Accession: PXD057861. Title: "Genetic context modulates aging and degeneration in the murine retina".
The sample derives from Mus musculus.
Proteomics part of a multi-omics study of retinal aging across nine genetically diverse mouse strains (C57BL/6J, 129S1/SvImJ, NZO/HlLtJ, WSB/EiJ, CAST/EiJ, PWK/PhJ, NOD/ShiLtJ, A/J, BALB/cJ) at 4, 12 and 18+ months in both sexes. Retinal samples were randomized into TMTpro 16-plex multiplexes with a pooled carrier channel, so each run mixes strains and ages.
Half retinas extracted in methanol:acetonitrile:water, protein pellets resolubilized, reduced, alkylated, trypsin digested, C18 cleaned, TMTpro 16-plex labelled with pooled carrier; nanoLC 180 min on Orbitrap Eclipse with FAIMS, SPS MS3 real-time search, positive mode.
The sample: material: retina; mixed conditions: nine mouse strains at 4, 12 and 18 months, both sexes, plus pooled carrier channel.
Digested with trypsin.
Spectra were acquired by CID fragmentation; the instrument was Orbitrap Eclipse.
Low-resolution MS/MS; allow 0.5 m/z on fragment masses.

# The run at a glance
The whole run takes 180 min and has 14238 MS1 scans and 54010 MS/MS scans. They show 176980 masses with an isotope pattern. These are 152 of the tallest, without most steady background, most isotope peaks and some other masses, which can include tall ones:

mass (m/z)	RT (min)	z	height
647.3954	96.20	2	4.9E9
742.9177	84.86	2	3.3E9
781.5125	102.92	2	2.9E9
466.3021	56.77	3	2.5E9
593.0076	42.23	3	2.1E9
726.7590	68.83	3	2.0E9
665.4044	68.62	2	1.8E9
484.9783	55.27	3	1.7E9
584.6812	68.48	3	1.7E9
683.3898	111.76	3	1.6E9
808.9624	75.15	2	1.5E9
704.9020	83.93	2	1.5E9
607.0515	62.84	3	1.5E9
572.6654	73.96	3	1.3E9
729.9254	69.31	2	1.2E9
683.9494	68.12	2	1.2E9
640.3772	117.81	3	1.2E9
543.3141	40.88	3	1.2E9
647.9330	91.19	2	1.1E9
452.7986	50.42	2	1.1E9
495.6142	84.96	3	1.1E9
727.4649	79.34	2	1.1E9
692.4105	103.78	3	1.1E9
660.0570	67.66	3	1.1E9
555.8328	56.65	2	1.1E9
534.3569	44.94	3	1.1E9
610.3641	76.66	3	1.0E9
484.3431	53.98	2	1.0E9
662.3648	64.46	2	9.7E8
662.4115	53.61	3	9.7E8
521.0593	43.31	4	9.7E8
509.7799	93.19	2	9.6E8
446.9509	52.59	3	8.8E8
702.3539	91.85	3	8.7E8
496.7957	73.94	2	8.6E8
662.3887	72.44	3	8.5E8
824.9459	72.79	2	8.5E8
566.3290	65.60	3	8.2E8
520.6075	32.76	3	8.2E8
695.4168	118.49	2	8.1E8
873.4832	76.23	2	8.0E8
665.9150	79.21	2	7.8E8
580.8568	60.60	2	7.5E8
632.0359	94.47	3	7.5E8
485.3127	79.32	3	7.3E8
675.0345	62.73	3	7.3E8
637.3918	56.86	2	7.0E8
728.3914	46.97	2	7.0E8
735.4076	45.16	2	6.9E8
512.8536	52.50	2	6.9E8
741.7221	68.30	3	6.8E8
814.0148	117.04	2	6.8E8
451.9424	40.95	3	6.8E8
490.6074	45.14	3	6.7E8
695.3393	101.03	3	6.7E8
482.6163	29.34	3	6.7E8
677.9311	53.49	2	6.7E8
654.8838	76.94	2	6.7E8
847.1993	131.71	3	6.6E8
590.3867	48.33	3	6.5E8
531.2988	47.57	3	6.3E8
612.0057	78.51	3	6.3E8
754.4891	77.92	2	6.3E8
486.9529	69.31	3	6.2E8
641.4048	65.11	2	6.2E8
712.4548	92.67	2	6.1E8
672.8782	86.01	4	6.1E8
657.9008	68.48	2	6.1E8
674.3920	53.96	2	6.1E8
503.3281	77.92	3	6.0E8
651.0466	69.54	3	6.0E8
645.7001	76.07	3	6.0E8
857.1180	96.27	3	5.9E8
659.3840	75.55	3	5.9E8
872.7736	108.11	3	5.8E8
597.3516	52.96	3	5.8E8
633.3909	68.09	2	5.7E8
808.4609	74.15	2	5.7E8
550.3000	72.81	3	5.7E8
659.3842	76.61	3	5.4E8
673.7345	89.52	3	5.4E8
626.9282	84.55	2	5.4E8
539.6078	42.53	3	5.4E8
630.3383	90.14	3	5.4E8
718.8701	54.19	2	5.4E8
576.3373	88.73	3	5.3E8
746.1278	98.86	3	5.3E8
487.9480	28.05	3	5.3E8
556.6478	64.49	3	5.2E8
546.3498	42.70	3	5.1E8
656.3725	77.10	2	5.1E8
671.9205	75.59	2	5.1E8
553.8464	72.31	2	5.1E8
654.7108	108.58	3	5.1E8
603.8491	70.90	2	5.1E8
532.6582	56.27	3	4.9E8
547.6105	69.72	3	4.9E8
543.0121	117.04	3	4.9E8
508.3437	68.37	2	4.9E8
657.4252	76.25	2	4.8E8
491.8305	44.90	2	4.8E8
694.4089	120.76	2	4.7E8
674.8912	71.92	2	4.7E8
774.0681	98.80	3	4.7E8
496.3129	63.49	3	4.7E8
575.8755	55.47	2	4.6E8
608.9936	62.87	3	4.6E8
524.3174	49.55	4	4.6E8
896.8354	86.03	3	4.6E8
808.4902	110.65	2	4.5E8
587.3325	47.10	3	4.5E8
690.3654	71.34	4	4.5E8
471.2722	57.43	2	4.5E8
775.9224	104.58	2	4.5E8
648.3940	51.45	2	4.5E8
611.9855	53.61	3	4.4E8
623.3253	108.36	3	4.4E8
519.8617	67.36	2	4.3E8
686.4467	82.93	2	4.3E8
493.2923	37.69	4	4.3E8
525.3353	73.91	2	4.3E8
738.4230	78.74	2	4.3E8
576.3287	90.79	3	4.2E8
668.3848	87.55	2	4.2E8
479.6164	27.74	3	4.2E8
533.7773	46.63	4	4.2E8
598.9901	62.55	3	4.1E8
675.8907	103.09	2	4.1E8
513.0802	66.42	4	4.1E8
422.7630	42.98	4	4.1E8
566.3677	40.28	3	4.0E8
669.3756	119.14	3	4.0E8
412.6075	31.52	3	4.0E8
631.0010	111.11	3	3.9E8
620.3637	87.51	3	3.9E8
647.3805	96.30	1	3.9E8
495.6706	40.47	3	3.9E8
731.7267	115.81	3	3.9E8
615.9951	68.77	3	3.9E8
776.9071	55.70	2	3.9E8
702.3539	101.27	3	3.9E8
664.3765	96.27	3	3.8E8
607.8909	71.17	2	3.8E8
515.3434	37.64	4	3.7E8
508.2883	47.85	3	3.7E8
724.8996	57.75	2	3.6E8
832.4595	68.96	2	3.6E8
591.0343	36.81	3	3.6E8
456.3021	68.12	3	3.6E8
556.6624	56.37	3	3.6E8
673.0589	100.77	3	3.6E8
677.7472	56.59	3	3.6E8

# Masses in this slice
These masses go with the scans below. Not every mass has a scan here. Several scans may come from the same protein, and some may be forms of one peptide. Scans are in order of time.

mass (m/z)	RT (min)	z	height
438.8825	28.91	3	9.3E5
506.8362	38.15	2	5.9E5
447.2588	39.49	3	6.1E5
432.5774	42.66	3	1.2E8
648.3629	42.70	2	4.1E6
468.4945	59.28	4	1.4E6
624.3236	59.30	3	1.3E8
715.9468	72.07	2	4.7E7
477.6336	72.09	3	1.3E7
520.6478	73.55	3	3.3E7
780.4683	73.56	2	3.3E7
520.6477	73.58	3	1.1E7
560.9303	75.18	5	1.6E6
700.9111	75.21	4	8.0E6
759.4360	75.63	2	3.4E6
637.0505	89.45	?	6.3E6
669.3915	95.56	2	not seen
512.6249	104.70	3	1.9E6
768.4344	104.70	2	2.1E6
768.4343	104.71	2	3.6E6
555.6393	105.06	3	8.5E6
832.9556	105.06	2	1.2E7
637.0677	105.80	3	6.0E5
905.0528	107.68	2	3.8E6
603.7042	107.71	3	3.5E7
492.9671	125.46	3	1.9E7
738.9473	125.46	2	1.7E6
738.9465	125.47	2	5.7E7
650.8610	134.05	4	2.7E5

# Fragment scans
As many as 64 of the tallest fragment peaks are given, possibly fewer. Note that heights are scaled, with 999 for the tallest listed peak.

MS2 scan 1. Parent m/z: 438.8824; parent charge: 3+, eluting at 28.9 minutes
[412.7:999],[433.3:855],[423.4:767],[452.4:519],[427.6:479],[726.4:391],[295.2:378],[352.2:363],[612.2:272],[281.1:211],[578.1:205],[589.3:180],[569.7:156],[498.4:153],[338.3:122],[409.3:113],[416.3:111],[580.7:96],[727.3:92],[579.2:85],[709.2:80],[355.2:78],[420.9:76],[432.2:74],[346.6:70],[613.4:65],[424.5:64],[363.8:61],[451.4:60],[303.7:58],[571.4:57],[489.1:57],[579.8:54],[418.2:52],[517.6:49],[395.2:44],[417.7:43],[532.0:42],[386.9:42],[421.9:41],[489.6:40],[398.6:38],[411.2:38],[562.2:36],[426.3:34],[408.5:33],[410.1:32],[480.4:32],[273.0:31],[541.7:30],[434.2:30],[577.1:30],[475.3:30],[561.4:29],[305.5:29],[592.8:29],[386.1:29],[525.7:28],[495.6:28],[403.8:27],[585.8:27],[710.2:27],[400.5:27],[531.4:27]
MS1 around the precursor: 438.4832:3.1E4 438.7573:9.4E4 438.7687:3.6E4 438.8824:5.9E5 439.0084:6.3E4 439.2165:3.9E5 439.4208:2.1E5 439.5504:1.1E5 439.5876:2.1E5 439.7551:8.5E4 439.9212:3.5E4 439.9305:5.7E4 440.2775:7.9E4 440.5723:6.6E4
Candidate sequences:
  [+304.2071]-FHNNC[+57.0215]YR [probable]
Protein: Sodium- and chloride-dependent glycine transporter 1 (Slc6a9, P28571) (or a close relative)
Annotated peaks:
295.2	b_2++
338.3	y_2
352.2	b_3++
409.3	b_4++
433.3	p-H2O+++
452.4	b_1
498.4	y_3
589.3	b_2
612.2	y_4
613.4	y_4 M+1
726.4	y_5
727.3	y_5 M+1

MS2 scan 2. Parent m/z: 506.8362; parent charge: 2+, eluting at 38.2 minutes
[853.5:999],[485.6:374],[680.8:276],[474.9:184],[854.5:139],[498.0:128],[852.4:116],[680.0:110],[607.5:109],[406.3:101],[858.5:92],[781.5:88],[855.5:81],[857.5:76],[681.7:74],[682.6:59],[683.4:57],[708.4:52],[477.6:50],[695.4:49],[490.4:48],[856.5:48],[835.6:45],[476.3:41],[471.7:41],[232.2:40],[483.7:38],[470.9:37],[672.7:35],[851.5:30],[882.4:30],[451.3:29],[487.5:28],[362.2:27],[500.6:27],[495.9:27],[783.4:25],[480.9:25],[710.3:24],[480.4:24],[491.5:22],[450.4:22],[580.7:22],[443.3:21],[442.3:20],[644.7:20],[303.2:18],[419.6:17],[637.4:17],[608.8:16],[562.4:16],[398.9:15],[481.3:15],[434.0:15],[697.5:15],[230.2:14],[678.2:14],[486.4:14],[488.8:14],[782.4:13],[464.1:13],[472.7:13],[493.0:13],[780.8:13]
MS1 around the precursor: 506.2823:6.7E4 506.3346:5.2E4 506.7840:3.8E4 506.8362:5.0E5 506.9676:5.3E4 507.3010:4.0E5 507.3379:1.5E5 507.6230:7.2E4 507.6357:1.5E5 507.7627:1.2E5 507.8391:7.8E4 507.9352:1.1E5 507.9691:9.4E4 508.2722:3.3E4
Candidate sequences: unknown

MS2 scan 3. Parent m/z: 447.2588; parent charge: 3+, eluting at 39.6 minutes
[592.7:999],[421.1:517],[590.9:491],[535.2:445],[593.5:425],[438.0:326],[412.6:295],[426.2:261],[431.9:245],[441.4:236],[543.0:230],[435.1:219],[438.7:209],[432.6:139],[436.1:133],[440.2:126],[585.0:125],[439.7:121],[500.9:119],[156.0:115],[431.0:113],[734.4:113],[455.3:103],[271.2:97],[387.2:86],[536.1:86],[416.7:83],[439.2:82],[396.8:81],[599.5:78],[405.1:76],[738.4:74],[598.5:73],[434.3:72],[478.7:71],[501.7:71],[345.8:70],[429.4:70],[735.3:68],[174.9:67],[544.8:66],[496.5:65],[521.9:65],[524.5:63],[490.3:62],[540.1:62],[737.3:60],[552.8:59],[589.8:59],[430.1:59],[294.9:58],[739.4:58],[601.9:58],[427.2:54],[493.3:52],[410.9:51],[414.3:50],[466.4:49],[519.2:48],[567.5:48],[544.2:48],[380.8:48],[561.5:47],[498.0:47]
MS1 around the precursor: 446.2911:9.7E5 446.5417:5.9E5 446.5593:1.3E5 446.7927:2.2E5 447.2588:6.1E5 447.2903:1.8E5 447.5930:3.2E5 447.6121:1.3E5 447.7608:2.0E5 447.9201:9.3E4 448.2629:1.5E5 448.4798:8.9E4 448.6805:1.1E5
Candidate sequences: unidentified

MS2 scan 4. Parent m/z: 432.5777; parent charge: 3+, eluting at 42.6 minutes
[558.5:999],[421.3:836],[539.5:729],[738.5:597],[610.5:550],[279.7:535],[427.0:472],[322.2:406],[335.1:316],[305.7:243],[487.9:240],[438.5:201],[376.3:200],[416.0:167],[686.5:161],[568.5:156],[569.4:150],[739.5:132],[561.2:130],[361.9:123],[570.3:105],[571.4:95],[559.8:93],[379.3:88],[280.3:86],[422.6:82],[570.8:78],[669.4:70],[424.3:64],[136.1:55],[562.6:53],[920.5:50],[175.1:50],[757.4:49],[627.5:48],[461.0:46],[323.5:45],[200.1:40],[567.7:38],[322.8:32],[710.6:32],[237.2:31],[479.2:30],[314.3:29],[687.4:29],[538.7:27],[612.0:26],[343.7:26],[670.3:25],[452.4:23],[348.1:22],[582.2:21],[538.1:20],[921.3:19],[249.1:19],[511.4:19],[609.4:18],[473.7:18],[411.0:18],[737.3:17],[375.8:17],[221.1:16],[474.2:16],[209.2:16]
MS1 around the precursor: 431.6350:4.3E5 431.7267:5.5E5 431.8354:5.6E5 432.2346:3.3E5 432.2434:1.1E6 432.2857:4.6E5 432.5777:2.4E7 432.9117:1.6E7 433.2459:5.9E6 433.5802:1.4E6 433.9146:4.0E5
Candidate sequences:
  [+304.2071]-AYAQHVFR [confident]
Protein: Recoverin (Rcvrn, P34057)
Annotated peaks:
136.1	Imm-Y
175.1	y_1
279.7	y_4++
322.2	y_2
376.3	b_1
379.3	y_6++
421.3	y_3
427.0	p-H2O+++
438.5	b_5++
461.0	y_7++
487.9	b_6++
539.5	b_2
558.5	y_4
561.2	b_7++
610.5	b_3
669.4	y_5-NH3
670.3	y_5-NH3 M+1
686.5	y_5
687.4	y_5 M+1
738.5	b_4
739.5	b_4 M+1
757.4	y_6
920.5	y_7
921.3	y_7 M+1

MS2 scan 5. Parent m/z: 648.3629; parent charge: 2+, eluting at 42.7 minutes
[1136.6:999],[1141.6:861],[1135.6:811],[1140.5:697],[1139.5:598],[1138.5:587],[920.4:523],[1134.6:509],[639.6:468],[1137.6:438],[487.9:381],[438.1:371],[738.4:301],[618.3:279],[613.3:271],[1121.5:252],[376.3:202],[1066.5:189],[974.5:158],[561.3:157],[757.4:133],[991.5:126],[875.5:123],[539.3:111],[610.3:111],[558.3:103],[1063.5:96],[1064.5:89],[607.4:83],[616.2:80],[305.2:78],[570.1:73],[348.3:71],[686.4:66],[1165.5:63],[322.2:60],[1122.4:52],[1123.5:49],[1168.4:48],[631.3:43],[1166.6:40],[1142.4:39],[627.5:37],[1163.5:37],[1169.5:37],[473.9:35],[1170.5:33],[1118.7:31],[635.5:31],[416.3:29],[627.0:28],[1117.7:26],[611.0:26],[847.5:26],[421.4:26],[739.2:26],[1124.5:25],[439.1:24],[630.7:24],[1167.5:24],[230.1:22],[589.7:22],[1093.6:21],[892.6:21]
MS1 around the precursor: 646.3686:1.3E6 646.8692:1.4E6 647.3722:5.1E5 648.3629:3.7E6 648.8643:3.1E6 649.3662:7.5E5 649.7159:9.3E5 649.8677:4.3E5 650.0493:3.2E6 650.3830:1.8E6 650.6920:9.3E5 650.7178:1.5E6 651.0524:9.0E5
The same neutral mass as scan 4, in a different charge state and at about the same time. Recurring here: that scan's b_5++, b_6++, b_7++, y_2, y_4, y_5, y_6 and y_7.
Candidate sequences:
  [+304.2071]-AYAQHVFR [confident]
Protein: Recoverin (Rcvrn, P34057)
Annotated peaks:
305.2	y_2-NH3
322.2	y_2
348.3	a_1
376.3	b_1
438.1	b_5++
487.9	b_6++
539.3	b_2
558.3	y_4
561.3	b_7++
610.3	b_3
639.6	p-H2O++
686.4	y_5
738.4	b_4
739.2	b_4 M+1
757.4	y_6
847.5	a_5
875.5	b_5
920.4	y_7
974.5	b_6
1093.6	a_7
1121.5	b_7
1122.4	b_7 M+1

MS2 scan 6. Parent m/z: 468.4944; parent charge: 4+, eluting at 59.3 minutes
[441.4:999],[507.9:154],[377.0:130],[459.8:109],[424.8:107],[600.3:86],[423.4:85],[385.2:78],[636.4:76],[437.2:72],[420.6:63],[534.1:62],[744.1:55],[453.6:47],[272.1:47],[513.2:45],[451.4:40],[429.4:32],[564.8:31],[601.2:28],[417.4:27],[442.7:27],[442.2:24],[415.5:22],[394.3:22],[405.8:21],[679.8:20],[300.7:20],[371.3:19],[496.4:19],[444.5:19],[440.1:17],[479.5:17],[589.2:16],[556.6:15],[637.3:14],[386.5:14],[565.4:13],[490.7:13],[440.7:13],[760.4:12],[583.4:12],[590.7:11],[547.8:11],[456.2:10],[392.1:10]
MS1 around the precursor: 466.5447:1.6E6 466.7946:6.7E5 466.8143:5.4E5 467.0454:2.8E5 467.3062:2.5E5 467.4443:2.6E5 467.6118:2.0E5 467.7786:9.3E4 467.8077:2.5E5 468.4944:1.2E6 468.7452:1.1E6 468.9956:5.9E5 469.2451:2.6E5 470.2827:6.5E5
Candidate sequences:
  [+304.2071]-DHGPVFGPC[+57.0215]SQLPR [confident]
Protein: Retinaldehyde-binding protein 1 (Rlbp1, Q9Z275)
Annotated peaks:
272.1	y_2
385.2	y_3
405.8	b_5++
429.4	y_7++
507.9	b_7++
513.2	y_4
600.3	y_5
601.2	y_5 M+1
636.4	b_9++
744.1	b_11++

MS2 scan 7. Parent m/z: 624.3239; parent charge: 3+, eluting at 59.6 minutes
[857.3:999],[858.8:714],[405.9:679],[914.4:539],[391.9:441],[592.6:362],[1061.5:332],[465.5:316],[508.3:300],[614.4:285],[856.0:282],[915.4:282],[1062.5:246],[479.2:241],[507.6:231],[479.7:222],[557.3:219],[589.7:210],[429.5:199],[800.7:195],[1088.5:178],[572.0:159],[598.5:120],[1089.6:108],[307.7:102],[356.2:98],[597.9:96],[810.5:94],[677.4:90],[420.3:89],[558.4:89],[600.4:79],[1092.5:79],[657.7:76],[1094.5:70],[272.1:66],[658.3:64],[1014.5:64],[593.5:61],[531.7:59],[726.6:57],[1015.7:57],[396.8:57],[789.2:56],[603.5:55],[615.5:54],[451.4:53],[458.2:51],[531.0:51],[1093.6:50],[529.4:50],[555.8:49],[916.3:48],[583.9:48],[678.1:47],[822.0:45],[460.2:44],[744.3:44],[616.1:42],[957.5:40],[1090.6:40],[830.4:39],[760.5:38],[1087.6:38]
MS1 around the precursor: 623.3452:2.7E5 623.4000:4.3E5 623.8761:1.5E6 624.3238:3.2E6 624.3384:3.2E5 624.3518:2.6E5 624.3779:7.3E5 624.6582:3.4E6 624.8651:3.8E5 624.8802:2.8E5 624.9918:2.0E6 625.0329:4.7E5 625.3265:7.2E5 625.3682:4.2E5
The same neutral mass as scan 6, at another charge and at about the same time. The peaks in common include that scan's b_5++, b_7++, y_2, y_5 and y_7++.
Candidate sequences:
  [+304.2071]-DHGPVFGPC[+57.0215]SQLPR [confident]
Protein: Retinaldehyde-binding protein 1 (Rlbp1, Q9Z275)
Annotated peaks:
272.1	y_2
307.7	b_3++
356.2	b_4++
405.9	b_5++
420.3	b_1 or y_7-H2O++
429.5	y_7++
479.7	b_6++
507.6	b_7++
529.4	a_2
557.3	b_2
558.4	b_2 M+1
572.0	y_10-H2O++
600.4	y_5
614.4	b_3
615.5	b_3 M+1
760.5	y_6
800.7	b_12++
810.5	b_5
857.3	y_7
914.4	y_8
915.4	y_8 M+1
957.5	b_6
1014.5	b_7
1061.5	y_9
1062.5	y_9 M+1

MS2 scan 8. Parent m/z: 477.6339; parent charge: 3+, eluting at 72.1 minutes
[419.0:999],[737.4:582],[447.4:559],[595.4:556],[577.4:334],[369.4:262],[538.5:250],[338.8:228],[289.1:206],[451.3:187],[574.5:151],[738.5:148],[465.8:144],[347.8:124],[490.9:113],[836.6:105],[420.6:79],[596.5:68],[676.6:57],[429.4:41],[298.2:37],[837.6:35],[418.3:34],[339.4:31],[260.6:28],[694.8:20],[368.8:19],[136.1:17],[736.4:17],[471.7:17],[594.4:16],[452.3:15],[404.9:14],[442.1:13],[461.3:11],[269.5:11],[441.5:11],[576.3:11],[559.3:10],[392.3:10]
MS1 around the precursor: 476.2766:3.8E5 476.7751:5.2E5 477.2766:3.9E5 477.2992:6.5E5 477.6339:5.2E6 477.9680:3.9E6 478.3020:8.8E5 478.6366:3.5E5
Candidate sequences:
  [+304.2071]-GVLYVGSK[+304.2071] [confident]
Protein: Beta-synuclein (Sncb, Q91ZZ3) (or a close relative)
Annotated peaks:
136.1	Imm-Y
298.2	y_3++
338.8	y_4-H2O++
347.8	y_4++
369.4	b_4++
419.0	b_5++
429.4	y_5++
447.4	b_6++
451.3	y_1
452.3	y_1 M+1
490.9	b_7++
538.5	y_2
574.5	b_3
595.4	y_3
596.5	y_3 M+1
676.6	y_4-H2O
737.4	b_4
738.5	b_4 M+1
836.6	b_5
837.6	b_5 M+1

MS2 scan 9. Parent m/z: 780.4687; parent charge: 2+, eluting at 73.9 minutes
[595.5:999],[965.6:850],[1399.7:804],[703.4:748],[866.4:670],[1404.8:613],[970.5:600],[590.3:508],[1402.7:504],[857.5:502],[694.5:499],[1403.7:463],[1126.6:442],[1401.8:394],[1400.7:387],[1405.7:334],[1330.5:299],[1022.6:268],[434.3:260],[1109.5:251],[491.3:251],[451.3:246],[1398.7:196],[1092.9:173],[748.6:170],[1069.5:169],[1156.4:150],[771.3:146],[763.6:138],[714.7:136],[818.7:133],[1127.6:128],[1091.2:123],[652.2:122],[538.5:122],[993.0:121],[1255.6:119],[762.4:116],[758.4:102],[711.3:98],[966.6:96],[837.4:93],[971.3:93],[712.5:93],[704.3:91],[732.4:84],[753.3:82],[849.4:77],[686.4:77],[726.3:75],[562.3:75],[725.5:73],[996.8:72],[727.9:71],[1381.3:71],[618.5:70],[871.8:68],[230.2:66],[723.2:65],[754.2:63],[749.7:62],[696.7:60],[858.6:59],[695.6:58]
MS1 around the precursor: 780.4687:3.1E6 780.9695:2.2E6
Relative to scan 8, the neutral mass is about 129.04 Da heavier. Recurring here: scan 8's y_1, y_2 and y_3. Shifted by that mass: scan 8's b_3 to 703.4 (b_4 here), b_4 to 866.4 (b_5 here), b_5 to 965.6 (b_6 here).
Candidate sequences:
  [+304.2071]-EGVLYVGSK[+304.2071] [confident]
Protein: Beta-synuclein (Sncb, Q91ZZ3) (or a close relative)
Annotated peaks:
434.3	b_1
451.3	y_1
491.3	b_2
538.5	y_2
562.3	a_3
590.3	b_3
595.5	y_3
686.4	b_4-NH3
694.5	y_4
695.6	y_4 M+1
703.4	b_4
704.3	b_4 M+1
771.3	p-H2O++
857.5	y_5
858.6	y_5 M+1
866.4	b_5
965.6	b_6
966.6	b_6 M+1
970.5	y_6
1022.6	b_7
1109.5	b_8
1126.6	y_8
1127.6	y_8 M+1

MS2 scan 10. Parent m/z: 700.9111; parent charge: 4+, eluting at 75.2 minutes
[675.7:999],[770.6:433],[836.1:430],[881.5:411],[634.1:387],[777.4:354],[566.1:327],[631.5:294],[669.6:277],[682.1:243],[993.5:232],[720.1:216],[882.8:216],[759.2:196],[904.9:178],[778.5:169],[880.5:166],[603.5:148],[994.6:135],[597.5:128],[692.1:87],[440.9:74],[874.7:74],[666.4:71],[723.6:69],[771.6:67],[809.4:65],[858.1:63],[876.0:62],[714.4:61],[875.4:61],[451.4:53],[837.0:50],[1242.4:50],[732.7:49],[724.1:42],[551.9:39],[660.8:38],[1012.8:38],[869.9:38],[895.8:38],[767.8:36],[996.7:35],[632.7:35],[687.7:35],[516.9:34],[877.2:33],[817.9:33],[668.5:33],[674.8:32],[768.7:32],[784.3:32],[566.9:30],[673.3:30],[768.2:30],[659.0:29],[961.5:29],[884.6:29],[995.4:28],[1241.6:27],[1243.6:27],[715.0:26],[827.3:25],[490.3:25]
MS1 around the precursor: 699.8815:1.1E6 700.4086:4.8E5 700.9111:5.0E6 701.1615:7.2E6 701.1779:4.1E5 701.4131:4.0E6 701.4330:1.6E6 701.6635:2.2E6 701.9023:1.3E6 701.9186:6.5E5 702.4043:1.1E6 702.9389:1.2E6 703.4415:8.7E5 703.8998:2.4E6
Candidate sequences:
  [+304.2071]-EYVIALHMTTAGK[+304.2071]PTQK[+304.2071] [confident]
Protein: Recoverin (Rcvrn, P34057)
Annotated peaks:
451.4	y_1
566.1	b_7++
597.5	b_2 or y_11-H2O+++
603.5	y_11+++
631.5	b_8++
634.1	y_6++
669.6	y_7++ or b_13-H2O+++
675.7	b_13+++
682.1	b_9++
720.1	y_8++
759.2	b_11-H2O++
770.6	y_9++
777.4	y_4
778.5	y_4 M+1
809.4	b_4
836.1	y_10++
880.5	b_5
904.9	y_11++
993.5	b_6
994.6	b_6 M+1
996.7	y_13++

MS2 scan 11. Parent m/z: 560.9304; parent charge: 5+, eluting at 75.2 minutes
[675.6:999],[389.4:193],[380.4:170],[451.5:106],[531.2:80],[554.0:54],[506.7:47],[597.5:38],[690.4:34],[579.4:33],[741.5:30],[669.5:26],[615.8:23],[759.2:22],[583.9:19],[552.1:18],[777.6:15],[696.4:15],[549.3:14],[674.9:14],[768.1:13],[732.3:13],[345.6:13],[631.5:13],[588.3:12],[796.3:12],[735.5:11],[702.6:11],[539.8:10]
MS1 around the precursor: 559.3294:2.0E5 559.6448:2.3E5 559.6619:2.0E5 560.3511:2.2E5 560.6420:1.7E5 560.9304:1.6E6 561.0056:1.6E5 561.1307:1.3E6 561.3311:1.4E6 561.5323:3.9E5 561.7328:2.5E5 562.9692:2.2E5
Candidate sequences:
  [+304.2071]-EYVIALHMTTAGK[+304.2071]PTQK[+304.2071] [confident]
Protein: Recoverin (Rcvrn, P34057)
Annotated peaks:
380.4	y_4-H2O++
389.4	y_4++
451.5	y_1
597.5	b_2
669.5	y_7++
675.6	b_13+++
759.2	b_11-H2O++

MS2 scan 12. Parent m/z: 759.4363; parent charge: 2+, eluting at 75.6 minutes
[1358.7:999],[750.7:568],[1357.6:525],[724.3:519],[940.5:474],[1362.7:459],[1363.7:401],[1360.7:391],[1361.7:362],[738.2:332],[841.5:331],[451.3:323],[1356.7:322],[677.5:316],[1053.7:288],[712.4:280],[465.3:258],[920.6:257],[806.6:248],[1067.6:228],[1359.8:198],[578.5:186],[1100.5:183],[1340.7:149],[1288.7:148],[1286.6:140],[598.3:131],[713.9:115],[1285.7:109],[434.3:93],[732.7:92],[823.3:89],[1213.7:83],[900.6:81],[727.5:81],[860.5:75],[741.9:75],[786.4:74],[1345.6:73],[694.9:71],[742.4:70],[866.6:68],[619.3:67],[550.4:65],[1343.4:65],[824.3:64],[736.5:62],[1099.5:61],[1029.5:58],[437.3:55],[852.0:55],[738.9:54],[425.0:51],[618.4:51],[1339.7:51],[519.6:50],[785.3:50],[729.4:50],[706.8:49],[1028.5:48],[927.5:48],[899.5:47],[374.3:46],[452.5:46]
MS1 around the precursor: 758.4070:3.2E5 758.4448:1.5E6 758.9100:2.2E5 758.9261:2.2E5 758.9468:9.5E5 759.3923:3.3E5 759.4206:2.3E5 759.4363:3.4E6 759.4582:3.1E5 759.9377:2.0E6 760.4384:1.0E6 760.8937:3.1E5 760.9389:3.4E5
Candidate sequences:
  [+304.2071]-C[+57.0215]IVENFK[+304.2071] [confident]
Protein: Retinaldehyde-binding protein 1 (Rlbp1, Q9Z275)
Annotated peaks:
434.3	y_1-NH3
437.3	a_1
451.3	y_1
452.5	y_1 M+1
465.3	b_1
550.4	a_2
578.5	b_2
598.3	y_2
677.5	b_3
712.4	y_3
750.7	p-H2O++
806.6	b_4
841.5	y_4
920.6	b_5
940.5	y_5
1053.7	y_6
1067.6	b_6

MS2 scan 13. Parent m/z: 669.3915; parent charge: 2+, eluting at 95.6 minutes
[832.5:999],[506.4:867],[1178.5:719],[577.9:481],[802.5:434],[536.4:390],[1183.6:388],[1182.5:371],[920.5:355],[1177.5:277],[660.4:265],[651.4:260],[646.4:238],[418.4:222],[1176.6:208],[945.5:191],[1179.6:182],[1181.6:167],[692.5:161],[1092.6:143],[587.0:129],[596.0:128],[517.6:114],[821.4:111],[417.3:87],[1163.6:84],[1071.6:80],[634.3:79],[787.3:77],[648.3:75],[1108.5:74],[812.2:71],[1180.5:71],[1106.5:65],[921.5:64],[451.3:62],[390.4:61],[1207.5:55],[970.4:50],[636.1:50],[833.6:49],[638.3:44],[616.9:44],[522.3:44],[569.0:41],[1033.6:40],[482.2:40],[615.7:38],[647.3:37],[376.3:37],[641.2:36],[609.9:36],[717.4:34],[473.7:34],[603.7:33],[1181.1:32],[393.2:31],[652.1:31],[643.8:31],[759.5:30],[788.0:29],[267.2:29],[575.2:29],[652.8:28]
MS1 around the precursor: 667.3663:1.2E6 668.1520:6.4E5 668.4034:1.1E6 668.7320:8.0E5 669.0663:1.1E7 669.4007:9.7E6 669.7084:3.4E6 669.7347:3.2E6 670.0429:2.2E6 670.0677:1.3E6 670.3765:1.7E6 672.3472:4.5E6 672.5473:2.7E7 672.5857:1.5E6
Candidate sequences:
  [+304.2071]-LVEADLFAR [confident]
Protein: E3 ubiquitin-protein ligase RNF14 (Rnf14, Q9JI90)
Annotated peaks:
390.4	a_1
393.2	y_3
418.4	b_1
506.4	y_4
646.4	b_3
647.3	b_3 M+1
660.4	p-H2O++
692.5	y_6
717.4	b_4
821.4	y_7
832.5	b_5
833.6	b_5 M+1
920.5	y_8
921.5	y_8 M+1
945.5	b_6
1092.6	b_7
1163.6	b_8

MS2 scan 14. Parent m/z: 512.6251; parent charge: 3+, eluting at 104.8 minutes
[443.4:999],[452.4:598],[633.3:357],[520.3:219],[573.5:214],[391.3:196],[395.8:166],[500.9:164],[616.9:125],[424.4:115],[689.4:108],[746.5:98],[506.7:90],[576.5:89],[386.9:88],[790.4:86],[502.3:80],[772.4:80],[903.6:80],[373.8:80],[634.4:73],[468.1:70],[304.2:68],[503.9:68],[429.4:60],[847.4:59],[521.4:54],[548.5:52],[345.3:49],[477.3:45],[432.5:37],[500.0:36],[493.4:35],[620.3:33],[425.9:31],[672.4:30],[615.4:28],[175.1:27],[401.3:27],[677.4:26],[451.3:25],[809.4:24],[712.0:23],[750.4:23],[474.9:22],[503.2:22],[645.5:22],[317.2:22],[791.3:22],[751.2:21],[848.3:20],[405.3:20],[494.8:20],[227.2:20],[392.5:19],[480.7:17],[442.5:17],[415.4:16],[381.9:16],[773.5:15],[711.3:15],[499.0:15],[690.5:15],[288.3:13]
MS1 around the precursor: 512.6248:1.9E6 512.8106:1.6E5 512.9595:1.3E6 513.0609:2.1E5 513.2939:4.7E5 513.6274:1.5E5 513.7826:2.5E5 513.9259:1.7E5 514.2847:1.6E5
Candidate sequences:
  [+304.2071]-GDVLTLLESER [confident]
Protein: Small ribosomal subunit protein eS28 (Rps28, P62858)
Annotated peaks:
304.2	y_2
317.2	y_5++
373.8	y_6++
386.9	b_5-H2O++
391.3	y_3
392.5	y_3 M+1
395.8	b_5++
424.4	y_7++
443.4	b_6-H2O++
452.4	b_6++
477.3	b_2
502.3	y_4-H2O
503.2	y_4-H2O M+1
506.7	p-H2O+++
520.3	y_4
573.5	b_8++
576.5	b_3
615.4	y_5-H2O
616.9	b_9++
633.3	y_5
634.4	y_5 M+1
689.4	b_4
690.5	b_4 M+1
746.5	y_6
772.4	b_5-H2O
773.5	b_5-H2O M+1
790.4	b_5
791.3	b_5 M+1
847.4	y_7
848.3	y_7 M+1
903.6	b_6

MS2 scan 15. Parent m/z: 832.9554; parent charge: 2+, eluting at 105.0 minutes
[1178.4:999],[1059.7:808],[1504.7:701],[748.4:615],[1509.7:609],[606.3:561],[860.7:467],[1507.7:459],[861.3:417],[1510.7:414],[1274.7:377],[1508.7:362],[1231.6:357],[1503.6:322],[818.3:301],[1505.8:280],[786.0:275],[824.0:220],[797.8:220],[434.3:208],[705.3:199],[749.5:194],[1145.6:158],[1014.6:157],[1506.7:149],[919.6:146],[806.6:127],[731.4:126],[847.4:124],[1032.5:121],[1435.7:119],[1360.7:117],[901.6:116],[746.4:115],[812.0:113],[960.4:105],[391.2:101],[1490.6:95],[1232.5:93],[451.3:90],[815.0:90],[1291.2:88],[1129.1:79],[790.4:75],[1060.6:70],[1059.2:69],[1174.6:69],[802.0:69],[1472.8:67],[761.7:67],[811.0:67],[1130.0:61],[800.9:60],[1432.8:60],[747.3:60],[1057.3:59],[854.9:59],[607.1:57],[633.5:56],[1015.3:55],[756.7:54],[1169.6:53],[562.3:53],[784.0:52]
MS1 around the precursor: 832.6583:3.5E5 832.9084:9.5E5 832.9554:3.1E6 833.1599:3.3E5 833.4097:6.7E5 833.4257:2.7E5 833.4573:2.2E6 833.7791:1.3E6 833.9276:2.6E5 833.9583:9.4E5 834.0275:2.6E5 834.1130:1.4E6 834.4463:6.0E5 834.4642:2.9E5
Relative to scan 14, the neutral mass is about 129.04 Da heavier. Recurring here: that scan's y_3, y_5, y_6 and y_7. Moved by the same mass: that scan's b_2 to 606.3 (b_3 here), b_3 to 705.3 (b_4 here), b_4 to 818.3 (b_5 here), b_5 to 919.6 (b_6 here), b_6 to 1032.5 (b_7 here).
Candidate sequences:
  [+304.2071]-EGDVLTLLESER [confident]
Protein: Small ribosomal subunit protein eS28 (Rps28, P62858)
Annotated peaks:
391.2	y_3
434.3	b_1
606.3	b_3
607.1	b_3 M+1
633.5	y_5
705.3	b_4
746.4	y_6
747.3	y_6 M+1
790.4	a_5
818.3	b_5
824.0	p-H2O++
847.4	y_7
901.6	b_6-H2O
919.6	b_6
960.4	y_8
1014.6	b_7-H2O
1032.5	b_7
1059.7	y_9
1060.6	y_9 M+1
1145.6	b_8
1174.6	y_10
1231.6	y_11
1232.5	y_11 M+1
1274.7	b_9
1472.8	b_11-H2O
1490.6	b_11

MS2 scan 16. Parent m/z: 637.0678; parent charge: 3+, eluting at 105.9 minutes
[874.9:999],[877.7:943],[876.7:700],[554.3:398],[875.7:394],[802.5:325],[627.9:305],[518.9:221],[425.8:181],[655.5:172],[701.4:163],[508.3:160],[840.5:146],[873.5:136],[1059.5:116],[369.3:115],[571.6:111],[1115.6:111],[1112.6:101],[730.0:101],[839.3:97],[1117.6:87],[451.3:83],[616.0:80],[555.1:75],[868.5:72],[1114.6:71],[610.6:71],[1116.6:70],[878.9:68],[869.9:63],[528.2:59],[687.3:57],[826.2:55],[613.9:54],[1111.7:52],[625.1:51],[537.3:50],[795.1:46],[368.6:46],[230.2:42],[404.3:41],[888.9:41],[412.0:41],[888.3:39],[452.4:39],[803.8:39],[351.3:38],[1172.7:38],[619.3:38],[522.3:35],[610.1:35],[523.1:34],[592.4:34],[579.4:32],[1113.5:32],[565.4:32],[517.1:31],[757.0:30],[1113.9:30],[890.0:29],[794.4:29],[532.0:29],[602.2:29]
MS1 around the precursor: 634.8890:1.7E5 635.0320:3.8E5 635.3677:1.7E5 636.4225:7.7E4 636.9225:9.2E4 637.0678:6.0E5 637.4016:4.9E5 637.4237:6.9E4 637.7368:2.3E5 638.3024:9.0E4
Candidate sequences:
  [+304.2071]-K[+304.2071]IWAFFGK[+304.2071] [confident]
Protein: Recoverin (Rcvrn, P34057)
Annotated peaks:
369.3	b_1++
425.8	b_2++
451.3	y_1
508.3	y_2
518.9	b_3++
554.3	b_4++
627.9	b_5++
655.5	y_3
701.4	b_6++
730.0	b_7++
802.5	y_4
873.5	y_5
1059.5	y_6
1172.7	y_7

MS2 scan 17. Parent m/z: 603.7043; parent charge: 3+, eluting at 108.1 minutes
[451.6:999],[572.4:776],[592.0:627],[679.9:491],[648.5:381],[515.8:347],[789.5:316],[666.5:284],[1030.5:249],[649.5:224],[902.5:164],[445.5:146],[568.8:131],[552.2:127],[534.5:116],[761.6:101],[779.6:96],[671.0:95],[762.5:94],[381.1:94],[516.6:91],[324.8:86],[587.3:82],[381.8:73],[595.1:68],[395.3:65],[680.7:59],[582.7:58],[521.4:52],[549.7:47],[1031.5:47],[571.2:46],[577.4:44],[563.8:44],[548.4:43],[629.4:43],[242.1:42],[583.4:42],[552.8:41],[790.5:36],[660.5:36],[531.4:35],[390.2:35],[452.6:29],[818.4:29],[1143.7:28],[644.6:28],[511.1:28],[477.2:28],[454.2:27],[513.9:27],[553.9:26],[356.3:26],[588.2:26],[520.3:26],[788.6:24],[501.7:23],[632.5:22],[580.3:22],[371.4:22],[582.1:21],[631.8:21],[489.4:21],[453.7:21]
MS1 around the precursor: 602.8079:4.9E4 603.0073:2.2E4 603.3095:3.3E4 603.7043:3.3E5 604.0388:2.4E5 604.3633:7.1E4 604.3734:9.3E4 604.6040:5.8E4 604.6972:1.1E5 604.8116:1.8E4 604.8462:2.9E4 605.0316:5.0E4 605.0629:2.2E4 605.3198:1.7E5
Candidate sequences:
  [+304.2071]-ILEELQLNTK[+304.2071] [confident]
Protein: Recoverin (Rcvrn, P34057)
Annotated peaks:
445.5	y_5-H2O++
451.6	b_5++
454.2	y_5++
511.1	y_6++
515.8	b_6++
531.4	b_2
552.2	y_2
572.4	b_7++
629.4	b_8++
632.5	a_3
648.5	y_3-H2O
660.5	b_3
666.5	y_3
671.0	b_9-H2O++
679.9	b_9++
761.6	y_4-H2O or a_4
779.6	y_4
789.5	b_4
790.5	b_4 M+1
902.5	b_5
1030.5	b_6
1031.5	b_6 M+1
1143.7	b_7

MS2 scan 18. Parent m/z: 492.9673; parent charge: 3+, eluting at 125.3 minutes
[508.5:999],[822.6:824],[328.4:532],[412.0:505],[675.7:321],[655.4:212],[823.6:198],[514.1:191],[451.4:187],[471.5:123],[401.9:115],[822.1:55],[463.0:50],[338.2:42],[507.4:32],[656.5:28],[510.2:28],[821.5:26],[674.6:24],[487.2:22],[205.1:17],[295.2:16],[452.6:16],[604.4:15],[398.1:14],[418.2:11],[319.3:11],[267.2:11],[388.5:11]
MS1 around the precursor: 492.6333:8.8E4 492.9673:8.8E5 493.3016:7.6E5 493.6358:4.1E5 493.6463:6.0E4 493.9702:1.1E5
Compared with scan 16, this peptide measures about 432.30 Da lighter. Recurring here: scan 16's y_1, y_2 and y_3. Moved by the same mass, divided by the ion's charge: that scan's b_5++ to 412.0 (b_4++ here), b_7++ to 514.1 (b_6++ here).
Candidate sequences:
  [+304.2071]-IWAFFGK[+304.2071] [confident]
Protein: Recoverin (Rcvrn, P34057)
Annotated peaks:
328.4	y_3++
401.9	y_4++
412.0	b_4++
451.4	y_1
452.6	y_1 M+1
487.2	p-H2O+++
508.5	y_2
514.1	b_6++
655.4	y_3
656.5	y_3 M+1
675.7	b_3
822.6	b_4
823.6	b_4 M+1

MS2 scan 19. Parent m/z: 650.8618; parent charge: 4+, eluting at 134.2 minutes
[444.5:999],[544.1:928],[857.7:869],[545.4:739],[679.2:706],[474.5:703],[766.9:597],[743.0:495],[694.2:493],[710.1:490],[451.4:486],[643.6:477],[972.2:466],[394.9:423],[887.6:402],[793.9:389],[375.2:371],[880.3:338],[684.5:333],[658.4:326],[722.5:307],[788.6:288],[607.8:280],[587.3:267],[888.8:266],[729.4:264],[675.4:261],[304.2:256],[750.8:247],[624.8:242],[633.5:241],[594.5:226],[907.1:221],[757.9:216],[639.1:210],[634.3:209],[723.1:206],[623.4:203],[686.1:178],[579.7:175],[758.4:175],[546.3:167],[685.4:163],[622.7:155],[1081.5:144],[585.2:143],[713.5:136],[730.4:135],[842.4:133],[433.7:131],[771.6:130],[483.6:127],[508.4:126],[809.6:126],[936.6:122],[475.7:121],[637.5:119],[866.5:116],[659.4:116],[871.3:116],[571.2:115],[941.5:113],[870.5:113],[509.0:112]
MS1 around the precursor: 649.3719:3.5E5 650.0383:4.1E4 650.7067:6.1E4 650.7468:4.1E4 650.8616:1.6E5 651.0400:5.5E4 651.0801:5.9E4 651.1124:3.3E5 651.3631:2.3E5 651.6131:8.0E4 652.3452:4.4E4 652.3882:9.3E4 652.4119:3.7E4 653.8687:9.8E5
Candidate sequences:
  [+304.2071]-LQELVQAQAASGEELALAVAER [confident]
Protein: Retinaldehyde-binding protein 1 (Rlbp1, Q9Z275)
Annotated peaks:
304.2	y_2
375.2	y_3
474.5	y_4
475.7	y_4 M+1
545.4	y_5
579.7	y_11++
658.4	y_6 or y_13++
675.4	b_3
694.2	y_14++
713.5	b_11-H2O++
722.5	b_11++
729.4	y_7
730.4	y_7 M+1
757.9	y_15++
788.6	b_4
793.9	y_16++
857.7	y_17++
880.3	b_14++
887.6	b_5
888.8	b_5 M+1
907.1	y_18++
936.6	b_15++
972.2	b_16++

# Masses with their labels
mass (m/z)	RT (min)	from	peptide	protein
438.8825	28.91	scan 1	[+304.2071]-FHNNC[+57.0215]YR	Slc6a9 (or a close relative)
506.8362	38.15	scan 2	unknown	-
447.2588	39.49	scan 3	unknown	-
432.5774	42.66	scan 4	[+304.2071]-AYAQHVFR	Rcvrn
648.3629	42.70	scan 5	[+304.2071]-AYAQHVFR	Rcvrn
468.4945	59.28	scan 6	[+304.2071]-DHGPVFGPC[+57.0215]SQLPR	Rlbp1
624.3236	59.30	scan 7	[+304.2071]-DHGPVFGPC[+57.0215]SQLPR	Rlbp1
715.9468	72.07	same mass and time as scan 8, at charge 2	[+304.2071]-GVLYVGSK[+304.2071]	Sncb (or a close relative)
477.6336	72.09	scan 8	[+304.2071]-GVLYVGSK[+304.2071]	Sncb (or a close relative)
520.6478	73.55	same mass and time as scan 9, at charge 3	[+304.2071]-EGVLYVGSK[+304.2071]	Sncb (or a close relative)
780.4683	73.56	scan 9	[+304.2071]-EGVLYVGSK[+304.2071]	Sncb (or a close relative)
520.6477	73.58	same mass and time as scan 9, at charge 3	[+304.2071]-EGVLYVGSK[+304.2071]	Sncb (or a close relative)
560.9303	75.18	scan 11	[+304.2071]-EYVIALHMTTAGK[+304.2071]PTQK[+304.2071]	Rcvrn
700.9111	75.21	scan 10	[+304.2071]-EYVIALHMTTAGK[+304.2071]PTQK[+304.2071]	Rcvrn
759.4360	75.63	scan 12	[+304.2071]-C[+57.0215]IVENFK[+304.2071]	Rlbp1
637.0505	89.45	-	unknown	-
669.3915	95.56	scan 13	[+304.2071]-LVEADLFAR	Rnf14
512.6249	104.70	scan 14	[+304.2071]-GDVLTLLESER	Rps28
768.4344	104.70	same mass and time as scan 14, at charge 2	[+304.2071]-GDVLTLLESER	Rps28
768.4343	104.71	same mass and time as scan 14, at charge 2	[+304.2071]-GDVLTLLESER	Rps28
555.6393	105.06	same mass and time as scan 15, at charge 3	[+304.2071]-EGDVLTLLESER	Rps28
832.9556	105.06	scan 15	[+304.2071]-EGDVLTLLESER	Rps28
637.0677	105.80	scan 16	[+304.2071]-K[+304.2071]IWAFFGK[+304.2071]	Rcvrn
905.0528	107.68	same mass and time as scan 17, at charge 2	[+304.2071]-ILEELQLNTK[+304.2071]	Rcvrn
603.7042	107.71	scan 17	[+304.2071]-ILEELQLNTK[+304.2071]	Rcvrn
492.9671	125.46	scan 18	[+304.2071]-IWAFFGK[+304.2071]	Rcvrn
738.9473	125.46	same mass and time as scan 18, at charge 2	[+304.2071]-IWAFFGK[+304.2071]	Rcvrn
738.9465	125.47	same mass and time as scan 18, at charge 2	[+304.2071]-IWAFFGK[+304.2071]	Rcvrn
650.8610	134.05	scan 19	[+304.2071]-LQELVQAQAASGEELALAVAER	Rlbp1

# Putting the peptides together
- Scans 4, 5, 10, 11, 16, 17 and 18: 5 peptides of Recoverin (Rcvrn, P34057). These scans cover residues 13-22, 64-71, 85-101 and 154-161 of its 202 residues.
- Scans 6, 7, 12 and 19: 3 peptides of Retinaldehyde-binding protein 1 (Rlbp1, Q9Z275). These scans cover residues 29-42, 66-87 and 199-205 of its 317 residues.
- Scans 8 and 9: 2 peptides of Beta-synuclein (Sncb, Q91ZZ3). These scans cover residues 35-43 of its 133 residues. Each could also come from a close relative.
- Scans 14 and 15: 2 peptides of Small ribosomal subunit protein eS28 (Rps28, P62858). These scans cover residues 52-63 of its 69 residues.